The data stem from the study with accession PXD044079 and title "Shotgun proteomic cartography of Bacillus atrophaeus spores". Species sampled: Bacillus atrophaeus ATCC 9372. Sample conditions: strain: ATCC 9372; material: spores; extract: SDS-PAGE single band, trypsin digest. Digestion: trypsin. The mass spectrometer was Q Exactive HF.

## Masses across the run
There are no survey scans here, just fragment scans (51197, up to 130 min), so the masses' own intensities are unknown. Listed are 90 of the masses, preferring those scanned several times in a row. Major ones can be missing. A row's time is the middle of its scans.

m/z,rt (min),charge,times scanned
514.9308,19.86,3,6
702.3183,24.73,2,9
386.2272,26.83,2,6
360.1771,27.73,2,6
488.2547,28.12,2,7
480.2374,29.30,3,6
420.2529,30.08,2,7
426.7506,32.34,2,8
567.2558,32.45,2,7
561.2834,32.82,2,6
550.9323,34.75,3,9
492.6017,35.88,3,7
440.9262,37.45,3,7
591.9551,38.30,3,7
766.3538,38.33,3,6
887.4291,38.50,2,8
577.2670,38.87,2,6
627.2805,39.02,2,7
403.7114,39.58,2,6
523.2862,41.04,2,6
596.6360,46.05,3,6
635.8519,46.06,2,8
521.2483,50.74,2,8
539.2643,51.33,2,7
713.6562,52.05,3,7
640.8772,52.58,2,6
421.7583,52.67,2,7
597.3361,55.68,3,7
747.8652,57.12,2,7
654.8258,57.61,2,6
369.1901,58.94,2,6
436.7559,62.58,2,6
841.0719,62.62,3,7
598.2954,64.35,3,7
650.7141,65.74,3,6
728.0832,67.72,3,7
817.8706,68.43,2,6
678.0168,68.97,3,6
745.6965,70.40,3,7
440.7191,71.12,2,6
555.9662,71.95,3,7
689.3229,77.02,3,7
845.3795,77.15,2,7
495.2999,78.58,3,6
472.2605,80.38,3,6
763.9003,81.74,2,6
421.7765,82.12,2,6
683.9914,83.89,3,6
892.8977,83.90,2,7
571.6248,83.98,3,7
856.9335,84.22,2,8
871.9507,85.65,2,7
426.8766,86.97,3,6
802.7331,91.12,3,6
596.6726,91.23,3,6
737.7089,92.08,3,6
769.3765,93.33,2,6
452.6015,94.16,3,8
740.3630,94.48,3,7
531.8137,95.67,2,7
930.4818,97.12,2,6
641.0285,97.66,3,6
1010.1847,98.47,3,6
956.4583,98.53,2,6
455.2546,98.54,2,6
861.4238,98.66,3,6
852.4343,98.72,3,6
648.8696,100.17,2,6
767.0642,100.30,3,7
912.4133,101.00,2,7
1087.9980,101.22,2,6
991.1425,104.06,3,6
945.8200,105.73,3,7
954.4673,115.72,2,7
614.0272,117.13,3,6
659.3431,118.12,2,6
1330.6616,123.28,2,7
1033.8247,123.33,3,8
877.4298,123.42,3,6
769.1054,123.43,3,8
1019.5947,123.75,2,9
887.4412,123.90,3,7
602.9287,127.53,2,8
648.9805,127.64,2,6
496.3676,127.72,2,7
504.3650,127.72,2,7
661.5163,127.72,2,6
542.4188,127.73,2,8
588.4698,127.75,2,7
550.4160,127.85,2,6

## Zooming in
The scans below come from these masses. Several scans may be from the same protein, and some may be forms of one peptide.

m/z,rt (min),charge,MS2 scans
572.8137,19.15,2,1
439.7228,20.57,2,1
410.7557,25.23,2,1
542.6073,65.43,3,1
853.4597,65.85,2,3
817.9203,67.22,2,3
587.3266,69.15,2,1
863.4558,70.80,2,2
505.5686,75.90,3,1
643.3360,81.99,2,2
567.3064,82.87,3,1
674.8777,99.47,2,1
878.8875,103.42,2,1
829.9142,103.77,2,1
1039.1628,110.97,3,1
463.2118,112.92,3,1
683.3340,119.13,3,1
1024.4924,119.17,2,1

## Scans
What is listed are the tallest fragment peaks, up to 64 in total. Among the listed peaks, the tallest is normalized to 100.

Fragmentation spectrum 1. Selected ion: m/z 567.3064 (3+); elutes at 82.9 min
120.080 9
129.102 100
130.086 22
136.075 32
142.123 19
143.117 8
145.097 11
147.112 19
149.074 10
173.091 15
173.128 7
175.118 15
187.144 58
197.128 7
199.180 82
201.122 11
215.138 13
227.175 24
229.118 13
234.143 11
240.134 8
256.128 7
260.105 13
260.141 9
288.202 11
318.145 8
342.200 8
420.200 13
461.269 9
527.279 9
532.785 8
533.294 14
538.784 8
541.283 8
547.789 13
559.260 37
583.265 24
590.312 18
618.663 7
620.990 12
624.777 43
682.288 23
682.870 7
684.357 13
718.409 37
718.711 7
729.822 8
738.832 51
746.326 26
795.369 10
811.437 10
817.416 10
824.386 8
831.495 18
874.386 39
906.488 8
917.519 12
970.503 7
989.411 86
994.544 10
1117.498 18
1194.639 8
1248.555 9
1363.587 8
Peptide call: no peptide assigned
Some peaks fit a peptide that may have been co-isolated: IILDMKDQYYNMR (3+), giving 175.118 [y1], 227.175 [b2], 420.200 [y3], 583.265 [y4], 746.326 [y5], 874.386 [y6], 989.411 [y7], 1248.555 [y9]

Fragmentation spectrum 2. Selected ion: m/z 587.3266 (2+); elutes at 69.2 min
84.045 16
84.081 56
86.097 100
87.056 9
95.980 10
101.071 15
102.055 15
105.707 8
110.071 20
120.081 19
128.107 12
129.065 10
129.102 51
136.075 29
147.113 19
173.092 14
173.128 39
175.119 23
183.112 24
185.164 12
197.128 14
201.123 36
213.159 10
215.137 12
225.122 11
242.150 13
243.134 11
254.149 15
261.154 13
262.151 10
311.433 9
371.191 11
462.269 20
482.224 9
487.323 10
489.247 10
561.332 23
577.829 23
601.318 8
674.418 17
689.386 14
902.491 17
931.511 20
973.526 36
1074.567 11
Peptide call: VTAGGVSDILNK (prob. 99%)
Fragment matches: 84.081 [imm(K-NH3)], 86.097 [imm(L/I)], 87.056 [imm(N)], 129.102 [y1-H2O], 147.113 [y1], 173.128 [a2], 183.112 [b2-H2O], 201.123 [b2], 254.149 [b3-H2O], 261.154 [y2], 487.323 [y4], 689.386 [y6], 902.491 [y9], 973.526 [y10], 1074.567 [y11]
Probable second peptide in the scan: QLEQLVTVSR (2+), giving 175.119 [y1], 242.150 [b2], 262.151 [y2], 371.191 [b3], 462.269 [y4], 561.332 [y5], 674.418 [y6], 931.511 [y8]

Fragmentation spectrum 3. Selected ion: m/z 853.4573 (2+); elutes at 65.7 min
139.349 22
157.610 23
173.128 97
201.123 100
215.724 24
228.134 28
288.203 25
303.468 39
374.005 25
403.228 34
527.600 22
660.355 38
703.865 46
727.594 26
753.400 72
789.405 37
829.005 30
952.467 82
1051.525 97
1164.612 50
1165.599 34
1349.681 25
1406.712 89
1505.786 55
Peptide call: TVVGGQIVYEKEDRL (prob. 99%)
Fragment matches: 173.128 [a2], 201.123 [b2], 288.203 [y2], 403.228 [y3], 660.355 [y5], 703.865 [y12++], 753.400 [y13++], 789.405 [y6], 952.467 [y7], 1051.525 [y8], 1164.612 [y9], 1349.681 [y11], 1406.712 [y12], 1505.786 [y13]

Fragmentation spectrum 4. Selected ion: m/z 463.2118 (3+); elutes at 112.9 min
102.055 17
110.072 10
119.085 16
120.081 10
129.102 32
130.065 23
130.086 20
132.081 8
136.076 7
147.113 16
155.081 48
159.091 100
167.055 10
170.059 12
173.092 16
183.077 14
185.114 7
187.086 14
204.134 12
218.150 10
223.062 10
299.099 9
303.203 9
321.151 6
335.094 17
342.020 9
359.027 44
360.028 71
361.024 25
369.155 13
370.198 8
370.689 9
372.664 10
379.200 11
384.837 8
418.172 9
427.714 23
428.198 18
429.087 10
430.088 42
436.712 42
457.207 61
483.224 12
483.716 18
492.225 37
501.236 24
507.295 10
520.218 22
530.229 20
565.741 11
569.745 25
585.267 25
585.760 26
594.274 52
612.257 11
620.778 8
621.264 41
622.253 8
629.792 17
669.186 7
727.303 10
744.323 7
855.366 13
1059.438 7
Peptide call: no confident match

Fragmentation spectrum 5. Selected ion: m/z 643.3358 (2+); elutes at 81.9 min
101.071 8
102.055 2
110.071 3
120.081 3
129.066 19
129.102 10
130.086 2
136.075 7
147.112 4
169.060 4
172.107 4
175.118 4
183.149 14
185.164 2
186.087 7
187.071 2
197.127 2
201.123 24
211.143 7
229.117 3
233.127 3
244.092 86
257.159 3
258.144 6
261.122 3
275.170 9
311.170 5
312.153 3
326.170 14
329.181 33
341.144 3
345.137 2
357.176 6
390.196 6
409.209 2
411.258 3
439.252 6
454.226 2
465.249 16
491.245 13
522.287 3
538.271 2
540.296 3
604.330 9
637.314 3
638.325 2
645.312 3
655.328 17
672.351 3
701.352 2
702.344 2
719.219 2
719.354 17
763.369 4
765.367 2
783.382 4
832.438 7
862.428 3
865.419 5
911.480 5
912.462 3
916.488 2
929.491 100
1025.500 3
Peptide call: GADIPIDITDQK (prob. 99%)
Fragment matches: 101.071 [a2], 129.066 [b2], 129.102 [y1-H2O], 130.086 [y1-NH3], 147.112 [y1], 183.149 [internal-IP-CO], 187.071 [internal-AD], 201.123 [internal-DI-CO], 211.143 [internal-IP], 229.117 [internal-DI], 244.092 [b3], 257.159 [y2-H2O], 258.144 [y2-NH3], 275.170 [y2], 326.170 [internal-DIP], 329.181 [a4], 345.137 [internal-TDQ], 357.176 [b4], 390.196 [y3], 439.252 [internal-DIPI], 454.226 [b5], 465.249 [y8++], 491.245 [y4], 604.330 [y5], 655.328 [internal-PIDITD], 719.354 [y6], 832.438 [y7], 911.480 [y8-H2O], 912.462 [y8-NH3], 929.491 [y8]

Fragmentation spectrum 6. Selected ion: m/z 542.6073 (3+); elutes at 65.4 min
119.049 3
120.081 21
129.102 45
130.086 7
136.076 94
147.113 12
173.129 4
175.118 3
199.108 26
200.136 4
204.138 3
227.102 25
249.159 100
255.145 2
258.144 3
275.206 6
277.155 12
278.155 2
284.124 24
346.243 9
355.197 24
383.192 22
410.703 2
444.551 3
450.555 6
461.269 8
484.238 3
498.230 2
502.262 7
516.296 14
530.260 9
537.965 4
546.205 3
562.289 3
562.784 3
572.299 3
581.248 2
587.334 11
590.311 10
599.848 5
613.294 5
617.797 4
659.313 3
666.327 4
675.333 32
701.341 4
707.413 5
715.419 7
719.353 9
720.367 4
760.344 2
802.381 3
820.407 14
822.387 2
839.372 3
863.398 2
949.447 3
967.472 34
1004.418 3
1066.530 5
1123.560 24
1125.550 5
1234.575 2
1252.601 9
Peptide call: YIPEGVFTEEDAKK (prob. 99%)
Fragment matches: 120.081 [imm(F)], 129.102 [y1-H2O], 130.086 [y1-NH3], 136.076 [imm(Y)], 147.113 [y1], 199.108 [internal-PE-CO], 200.136 [internal-AK], 227.102 [internal-PE], 249.159 [a2], 275.206 [y2], 277.155 [b2], 284.124 [internal-PEG], 346.243 [y3], 383.192 [internal-PEGV], 410.703 [y7++], 450.555 [y12+++], 461.269 [y4], 484.238 [y8++], 530.260 [internal-PEGVF], 562.289 [y10++], 572.299 [y5-H2O], 590.311 [y5], 617.797 [y11-H2O++], 666.327 [y12-H2O++], 675.333 [y12++], 701.341 [y6-H2O], 719.353 [y6], 802.381 [y7-H2O], 820.407 [y7], 949.447 [y8-H2O], 967.472 [y8], 1066.530 [y9], 1123.560 [y10], 1234.575 [y11-H2O], 1252.601 [y11]

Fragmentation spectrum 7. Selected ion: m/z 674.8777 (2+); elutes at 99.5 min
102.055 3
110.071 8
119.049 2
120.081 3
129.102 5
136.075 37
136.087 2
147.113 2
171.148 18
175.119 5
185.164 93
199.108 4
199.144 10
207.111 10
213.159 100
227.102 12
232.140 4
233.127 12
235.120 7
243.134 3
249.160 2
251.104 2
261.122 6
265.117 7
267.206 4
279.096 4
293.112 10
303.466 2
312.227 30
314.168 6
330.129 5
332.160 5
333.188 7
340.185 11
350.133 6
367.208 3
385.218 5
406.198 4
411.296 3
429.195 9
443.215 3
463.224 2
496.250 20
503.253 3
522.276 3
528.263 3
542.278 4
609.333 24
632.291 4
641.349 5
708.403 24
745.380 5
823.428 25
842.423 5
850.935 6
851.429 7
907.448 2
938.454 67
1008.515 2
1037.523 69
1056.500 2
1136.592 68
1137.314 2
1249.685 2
Peptide call: VIVVDDVLYTGR (prob. 99%)
Fragment matches: 136.075 [imm(Y)], 171.148 [internal-VV-CO], 175.119 [y1], 185.164 [a2], 199.144 [internal-VV], 213.159 [b2], 232.140 [y2], 265.117 [internal-YT], 312.227 [b3], 314.168 [internal-VVD], 330.129 [internal-VDD], 333.188 [y3], 411.296 [b4], 429.195 [internal-VVDD], 443.215 [internal-DDVL], 496.250 [y4], 609.333 [y5], 641.349 [b6], 708.403 [y6], 823.428 [y7], 938.454 [y8], 1037.523 [y9], 1136.592 [y10], 1249.685 [y11]

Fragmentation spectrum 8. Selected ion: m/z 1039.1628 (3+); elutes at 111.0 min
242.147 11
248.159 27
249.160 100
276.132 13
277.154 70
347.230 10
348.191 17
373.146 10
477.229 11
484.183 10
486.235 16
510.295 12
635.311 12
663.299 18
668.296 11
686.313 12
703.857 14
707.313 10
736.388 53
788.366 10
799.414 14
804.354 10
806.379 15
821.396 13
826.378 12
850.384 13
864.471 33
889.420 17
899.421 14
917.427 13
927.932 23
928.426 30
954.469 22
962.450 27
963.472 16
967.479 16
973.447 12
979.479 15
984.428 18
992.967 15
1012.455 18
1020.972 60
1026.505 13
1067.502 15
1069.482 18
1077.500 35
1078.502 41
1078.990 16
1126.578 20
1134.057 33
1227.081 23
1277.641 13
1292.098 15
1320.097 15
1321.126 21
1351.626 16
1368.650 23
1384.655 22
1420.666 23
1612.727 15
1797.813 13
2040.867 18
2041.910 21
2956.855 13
Peptide call: YLAEGEWLIGEGWNENQFDKPEYVTK (prob. 99%)
Fragment matches: 248.159 [y2], 249.160 [a2], 276.132 [internal-QF], 277.154 [b2], 347.230 [y3], 348.191 [b3], 477.229 [b4], 486.235 [internal-GEWL], 510.295 [y4], 663.299 [b6], 736.388 [y6], 806.379 [y13++], 864.471 [y7], 899.421 [y14++], 927.932 [y15++], 928.426 [y15++ 13C], 962.450 [b8], 1012.455 [y17-NH3++], 1020.972 [y17++], 1077.500 [y18++], 1126.578 [y9], 1134.057 [y19++], 1227.081 [y20++], 1351.626 [y11-NH3], 1384.655 [y23++], 1797.813 [y14]

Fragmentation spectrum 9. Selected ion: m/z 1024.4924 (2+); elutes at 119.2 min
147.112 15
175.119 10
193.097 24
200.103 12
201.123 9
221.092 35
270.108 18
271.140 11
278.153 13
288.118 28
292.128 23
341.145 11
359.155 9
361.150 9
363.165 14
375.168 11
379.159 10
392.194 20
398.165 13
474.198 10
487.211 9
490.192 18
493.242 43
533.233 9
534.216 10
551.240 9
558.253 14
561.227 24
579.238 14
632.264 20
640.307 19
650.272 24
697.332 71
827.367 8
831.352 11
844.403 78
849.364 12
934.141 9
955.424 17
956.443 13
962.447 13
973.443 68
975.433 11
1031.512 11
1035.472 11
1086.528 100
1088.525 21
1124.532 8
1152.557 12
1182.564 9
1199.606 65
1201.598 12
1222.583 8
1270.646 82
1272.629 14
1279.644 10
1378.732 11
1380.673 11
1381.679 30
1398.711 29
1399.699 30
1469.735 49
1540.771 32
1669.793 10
Peptide call: GYASEAAQAILEFGFTNMK (prob. 99%)
Fragment matches: 147.112 [y1], 193.097 [a2], 200.103 [internal-AQ], 221.092 [b2], 270.108 [internal-ASE-H2O], 271.140 [internal-AAQ], 278.153 [y2], 288.118 [internal-ASE], 292.128 [b3], 359.155 [internal-ASEA], 361.150 [b4-H2O], 363.165 [internal-FTN], 375.168 [y3-NH3], 379.159 [b4], 392.194 [y3], 490.192 [b5-H2O], 493.242 [y4], 551.240 [a6], 561.227 [b6-H2O], 579.238 [b6], 632.264 [b7-H2O], 640.307 [y5], 650.272 [b7], 697.332 [y6], 827.367 [y7-NH3], 831.352 [b9-H2O], 844.403 [y7], 849.364 [b9], 955.424 [y8-H2O], 962.447 [b10], 973.443 [y8], 1086.528 [y9], 1182.564 [y10-NH3], 1199.606 [y10], 1270.646 [y11], 1380.673 [y12-H2O], 1381.679 [y12-NH3], 1398.711 [y12], 1469.735 [y13], 1540.771 [y14], 1669.793 [y15]

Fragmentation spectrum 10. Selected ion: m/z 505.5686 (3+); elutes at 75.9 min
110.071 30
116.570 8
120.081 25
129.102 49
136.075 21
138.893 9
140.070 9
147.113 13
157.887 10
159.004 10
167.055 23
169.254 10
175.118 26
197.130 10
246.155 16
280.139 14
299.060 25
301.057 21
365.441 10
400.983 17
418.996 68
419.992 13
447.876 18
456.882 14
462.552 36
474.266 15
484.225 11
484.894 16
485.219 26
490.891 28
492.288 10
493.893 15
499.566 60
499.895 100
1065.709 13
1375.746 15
Peptide call: unassigned

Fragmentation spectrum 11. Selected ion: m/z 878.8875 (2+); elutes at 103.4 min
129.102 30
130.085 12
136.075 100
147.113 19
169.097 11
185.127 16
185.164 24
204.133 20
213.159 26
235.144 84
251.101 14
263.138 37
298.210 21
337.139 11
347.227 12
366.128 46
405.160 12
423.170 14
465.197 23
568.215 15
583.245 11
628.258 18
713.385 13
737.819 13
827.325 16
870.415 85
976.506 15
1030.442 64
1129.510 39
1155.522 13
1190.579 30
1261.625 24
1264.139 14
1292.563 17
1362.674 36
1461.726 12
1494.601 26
Peptide call: VYSDYVC[Carbamidomethyl]PFC[Carbamidomethyl]YVGK (prob. 99%)
Fragment matches: 129.102 [y1-H2O], 130.085 [y1-NH3], 136.075 [imm(Y)], 147.113 [y1], 204.133 [y2], 235.144 [a2], 251.101 [internal-YS], 263.138 [b2], 366.128 [internal-YSD], 405.160 [internal-C[Carbamidomethyl]PF], 423.170 [internal-YVC[Carbamidomethyl]], 465.197 [b4], 628.258 [b5], 870.415 [y7], 1030.442 [y8], 1129.510 [y9], 1292.563 [y10]

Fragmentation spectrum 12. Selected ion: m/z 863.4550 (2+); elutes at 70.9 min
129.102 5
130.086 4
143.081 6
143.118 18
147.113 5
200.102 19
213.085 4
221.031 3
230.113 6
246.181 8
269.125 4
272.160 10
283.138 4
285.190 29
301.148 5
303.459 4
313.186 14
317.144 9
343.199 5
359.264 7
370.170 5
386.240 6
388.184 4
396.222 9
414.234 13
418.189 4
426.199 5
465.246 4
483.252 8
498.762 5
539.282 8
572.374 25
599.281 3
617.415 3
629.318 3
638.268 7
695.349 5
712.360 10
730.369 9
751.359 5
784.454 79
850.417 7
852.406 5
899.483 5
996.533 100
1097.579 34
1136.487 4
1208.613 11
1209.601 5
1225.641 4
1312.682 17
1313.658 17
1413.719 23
Peptide call: AAGITSQTPDPDGGVIVK (prob. 99%)
Fragment matches: 129.102 [y1-H2O], 130.086 [y1-NH3], 143.081 [b2], 147.113 [y1], 200.102 [b3], 213.085 [internal-PD], 230.113 [internal-QT], 246.181 [y2], 272.160 [internal-GIT], 285.190 [a4], 313.186 [b4], 317.144 [internal-TSQ], 343.199 [internal-AGIT], 359.264 [y3], 386.240 [a5], 396.222 [b5-H2O], 414.234 [b5], 418.189 [internal-TSQT], 426.199 [internal-PDGGV], 483.252 [b6-H2O], 539.282 [internal-PDGGVI], 572.374 [y6], 629.318 [b7], 712.360 [b8-H2O], 730.369 [b8], 784.454 [y8], 899.483 [y9], 996.533 [y10], 1097.579 [y11], 1208.613 [y12-NH3], 1225.641 [y12], 1312.682 [y13], 1413.719 [y14]

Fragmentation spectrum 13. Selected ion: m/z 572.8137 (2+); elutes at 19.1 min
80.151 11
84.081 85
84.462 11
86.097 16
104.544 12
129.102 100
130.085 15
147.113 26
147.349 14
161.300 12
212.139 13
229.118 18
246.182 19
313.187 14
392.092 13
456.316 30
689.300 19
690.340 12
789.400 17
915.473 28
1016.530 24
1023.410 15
Peptide call: KTSNEEPLVK (prob. 99%)
Fragment matches: 84.081 [imm(K-NH3)], 86.097 [imm(L/I)], 129.102 [y1-H2O], 130.085 [y1-NH3], 147.113 [y1], 212.139 [b2-H2O], 246.182 [y2], 456.316 [y4], 689.300 [b6], 915.473 [y8], 1016.530 [y9]

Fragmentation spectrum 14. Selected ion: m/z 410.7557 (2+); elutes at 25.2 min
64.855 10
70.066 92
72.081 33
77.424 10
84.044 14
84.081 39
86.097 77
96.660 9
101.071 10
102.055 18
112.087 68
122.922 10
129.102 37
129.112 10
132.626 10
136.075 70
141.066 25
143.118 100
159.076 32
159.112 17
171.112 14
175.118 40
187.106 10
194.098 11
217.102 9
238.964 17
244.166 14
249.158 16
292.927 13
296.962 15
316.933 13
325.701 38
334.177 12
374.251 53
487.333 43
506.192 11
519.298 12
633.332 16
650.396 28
Peptide call: GIYLAKR (prob. 98%)
Fragment matches: 84.081 [imm(K-NH3)], 86.097 [imm(L/I)], 112.087 [imm(R-NH3)], 129.112 [imm(R)], 136.075 [imm(Y)], 143.118 [a2], 171.112 [b2], 175.118 [y1], 325.701 [y5++], 334.177 [b3], 374.251 [y3], 487.333 [y4], 650.396 [y5]

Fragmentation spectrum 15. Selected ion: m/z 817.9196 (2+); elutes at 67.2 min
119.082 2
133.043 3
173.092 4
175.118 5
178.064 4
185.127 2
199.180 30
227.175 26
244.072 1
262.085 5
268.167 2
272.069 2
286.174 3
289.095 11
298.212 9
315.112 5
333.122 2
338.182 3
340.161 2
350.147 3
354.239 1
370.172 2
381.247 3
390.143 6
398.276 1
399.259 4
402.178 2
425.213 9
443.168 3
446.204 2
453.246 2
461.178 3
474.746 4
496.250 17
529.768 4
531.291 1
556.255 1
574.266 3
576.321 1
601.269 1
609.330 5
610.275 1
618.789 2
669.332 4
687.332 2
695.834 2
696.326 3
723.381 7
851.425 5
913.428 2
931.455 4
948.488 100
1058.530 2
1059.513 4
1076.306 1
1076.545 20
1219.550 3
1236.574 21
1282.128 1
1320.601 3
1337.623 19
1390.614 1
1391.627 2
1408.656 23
Peptide call: IIATC[Carbamidomethyl]QPQNIASYR (prob. 99%)
Fragment matches: 133.043 [imm(C(cam))], 173.092 [internal-AT], 175.118 [y1], 185.127 [internal-IA], 199.180 [a2], 227.175 [b2], 244.072 [internal-TC[Carbamidomethyl]-H2O], 262.085 [internal-TC[Carbamidomethyl]], 268.167 [internal-IAT-H2O], 286.174 [internal-IAT], 289.095 [internal-C[Carbamidomethyl]Q], 298.212 [b3], 315.112 [internal-ATC[Carbamidomethyl]-H2O], 333.122 [internal-ATC[Carbamidomethyl]], 338.182 [y2], 340.161 [internal-PQN], 381.247 [b4-H2O], 390.143 [internal-TC[Carbamidomethyl]Q], 399.259 [b4], 425.213 [y3], 446.204 [internal-IATC[Carbamidomethyl]], 453.246 [internal-PQNI], 461.178 [internal-ATC[Carbamidomethyl]Q], 474.746 [y8++], 496.250 [y4], 529.768 [y9-H2O++], 609.330 [y5], 610.275 [y10-NH3++], 618.789 [y10++], 669.332 [b6-H2O], 695.834 [y12-H2O++], 696.326 [y12-NH3++], 723.381 [y6], 931.455 [y8-NH3], 948.488 [y8], 1058.530 [y9-H2O], 1059.513 [y9-NH3], 1076.545 [y9], 1219.550 [y10-NH3], 1236.574 [y10], 1320.601 [y11-NH3], 1337.623 [y11], 1391.627 [y12-NH3], 1408.656 [y12]

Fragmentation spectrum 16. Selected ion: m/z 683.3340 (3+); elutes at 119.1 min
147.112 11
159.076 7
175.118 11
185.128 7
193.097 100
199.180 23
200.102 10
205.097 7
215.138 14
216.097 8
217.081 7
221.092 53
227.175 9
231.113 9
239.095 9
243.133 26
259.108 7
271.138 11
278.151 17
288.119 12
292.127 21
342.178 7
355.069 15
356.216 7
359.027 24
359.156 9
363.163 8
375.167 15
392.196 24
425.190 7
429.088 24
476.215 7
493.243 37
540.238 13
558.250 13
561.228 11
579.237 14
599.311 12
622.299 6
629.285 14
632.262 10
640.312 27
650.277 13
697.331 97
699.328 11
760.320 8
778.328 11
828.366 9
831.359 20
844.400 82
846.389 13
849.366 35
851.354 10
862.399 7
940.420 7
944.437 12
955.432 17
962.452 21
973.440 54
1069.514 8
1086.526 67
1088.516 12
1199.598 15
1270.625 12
The same neutral mass as scan 9, in a different charge state and at about the same time. Recurring here: scan 9's y4, y5, y6, y7, y8, y9, y10 and y11.
Peptide call: GYASEAAQAILEFGFTNMK (prob. 99%)
Fragment matches: 147.112 [y1], 159.076 [internal-AS], 185.128 [internal-AI], 193.097 [a2], 199.180 [internal-IL-CO], 200.102 [internal-AQ], 205.097 [internal-FG], 215.138 [internal-LE-CO], 216.097 [internal-TN], 217.081 [internal-SE], 221.092 [b2], 227.175 [internal-IL], 243.133 [internal-LE], 271.138 [internal-AAQ], 278.151 [y2], 288.119 [internal-ASE], 292.127 [b3], 342.178 [internal-AAQA], 356.216 [internal-ILE], 359.156 [internal-ASEA], 363.163 [internal-FTN], 375.167 [y3-NH3], 392.196 [y3], 476.215 [y4-NH3], 493.243 [y4], 561.228 [b6-H2O], 579.237 [b6], 622.299 [y5-H2O], 632.262 [b7-H2O], 640.312 [y5], 650.277 [b7], 697.331 [y6], 760.320 [b8-H2O], 778.328 [b8], 831.359 [b9-H2O], 844.400 [y7], 849.366 [b9], 944.437 [b10-H2O], 955.432 [y8-H2O], 962.452 [b10], 973.440 [y8], 1069.514 [y9-NH3], 1086.526 [y9], 1199.598 [y10], 1270.625 [y11]

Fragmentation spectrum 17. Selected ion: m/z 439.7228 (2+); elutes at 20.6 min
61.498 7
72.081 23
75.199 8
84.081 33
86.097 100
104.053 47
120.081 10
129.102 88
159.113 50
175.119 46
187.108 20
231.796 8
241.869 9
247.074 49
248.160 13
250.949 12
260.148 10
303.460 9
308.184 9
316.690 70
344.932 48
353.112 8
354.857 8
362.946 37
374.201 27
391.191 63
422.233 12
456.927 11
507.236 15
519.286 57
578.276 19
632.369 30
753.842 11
Peptide call: MDIKTDR (prob. 99%)
Fragment matches: 84.081 [imm(K-NH3)], 86.097 [imm(L/I)], 104.053 [imm(M)], 175.119 [y1], 247.074 [b2], 260.148 [y4++], 316.690 [y5++], 374.201 [y6++], 391.191 [y3], 519.286 [y4], 632.369 [y5]

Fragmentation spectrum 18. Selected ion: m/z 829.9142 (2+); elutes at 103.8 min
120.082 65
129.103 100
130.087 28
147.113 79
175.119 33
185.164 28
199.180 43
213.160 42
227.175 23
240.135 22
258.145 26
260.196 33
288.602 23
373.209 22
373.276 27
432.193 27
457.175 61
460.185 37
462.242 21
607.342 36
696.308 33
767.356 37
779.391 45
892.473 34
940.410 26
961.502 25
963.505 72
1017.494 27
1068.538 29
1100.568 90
Peptide call: GMEAAVHAIGDLAFEK (prob. 90%)
Fragment matches: 120.082 [imm(F)], 129.103 [y1-H2O], 130.087 [y1-NH3], 147.113 [y1], 258.145 [y2-H2O], 460.185 [b5], 607.342 [y5], 696.308 [b7], 767.356 [b8], 779.391 [y7], 892.473 [y8], 963.505 [y9], 1100.568 [y10]

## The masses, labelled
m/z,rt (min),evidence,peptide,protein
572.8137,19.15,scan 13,KTSNEEPLVK,pyrR
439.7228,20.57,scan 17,MDIKTDR,YnaD (A0ABM5LTX4)
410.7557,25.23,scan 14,GIYLAKR,pyrR
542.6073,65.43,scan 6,YIPEGVFTEEDAKK,YnaD (A0ABM5LTX4)
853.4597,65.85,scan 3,TVVGGQIVYEKEDRL,Metal-dependent hydrolase (A0ABN3ZBS9)
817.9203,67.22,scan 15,IIATC[Carbamidomethyl]QPQNIASYR,YnaD (A0ABM5LTX4)
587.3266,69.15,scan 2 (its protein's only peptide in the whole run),VTAGGVSDILNK,Oxidoreductase (A0ABM5M0U7) (rests on one peptide)
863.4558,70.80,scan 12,AAGITSQTPDPDGGVIVK,Metal-dependent hydrolase (A0ABN3ZBS9)
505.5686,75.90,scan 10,unknown,-
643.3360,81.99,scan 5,GADIPIDITDQK,pyrR
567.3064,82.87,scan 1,unknown,-
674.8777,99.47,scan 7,VIVVDDVLYTGR,pyrR
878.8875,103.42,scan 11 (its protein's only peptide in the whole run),VYSDYVC[Carbamidomethyl]PFC[Carbamidomethyl]YVGK,Sulfur oxido-reductase (A0ABM5M2A3) (rests on one peptide)
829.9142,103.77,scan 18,GMEAAVHAIGDLAFEK,Metal-dependent hydrolase (A0ABN3ZBS9)
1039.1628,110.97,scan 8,YLAEGEWLIGEGWNENQFDKPEYVTK,Metal-dependent hydrolase (A0ABN3ZBS9)
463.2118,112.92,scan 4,unknown,-
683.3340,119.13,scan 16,GYASEAAQAILEFGFTNMK,YnaD (A0ABM5LTX4)
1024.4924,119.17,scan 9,GYASEAAQAILEFGFTNMK,YnaD (A0ABM5LTX4)

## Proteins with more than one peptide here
- Scans 3, 8, 12 and 18: 4 peptides of Metal-dependent hydrolase (BATR1942_12510, A0ABN3ZBS9). These scans cover residues 100-125, 156-173, 327-342 and 517-531 of its 531 residues.
- Scans 5, 7, 13 and 14: 4 peptides of Bifunctional protein PyrR (pyrR, A0ABM5LW33). These scans cover residues 43-49 and 79-112 of its 181 residues.
- Scans 6, 9, 15, 16 and 17: 4 peptides of YnaD (BATR1942_01300, A0ABM5LTX4). These scans cover residues 1-7, 33-46, 98-116 and 120-133 of its 170 residues.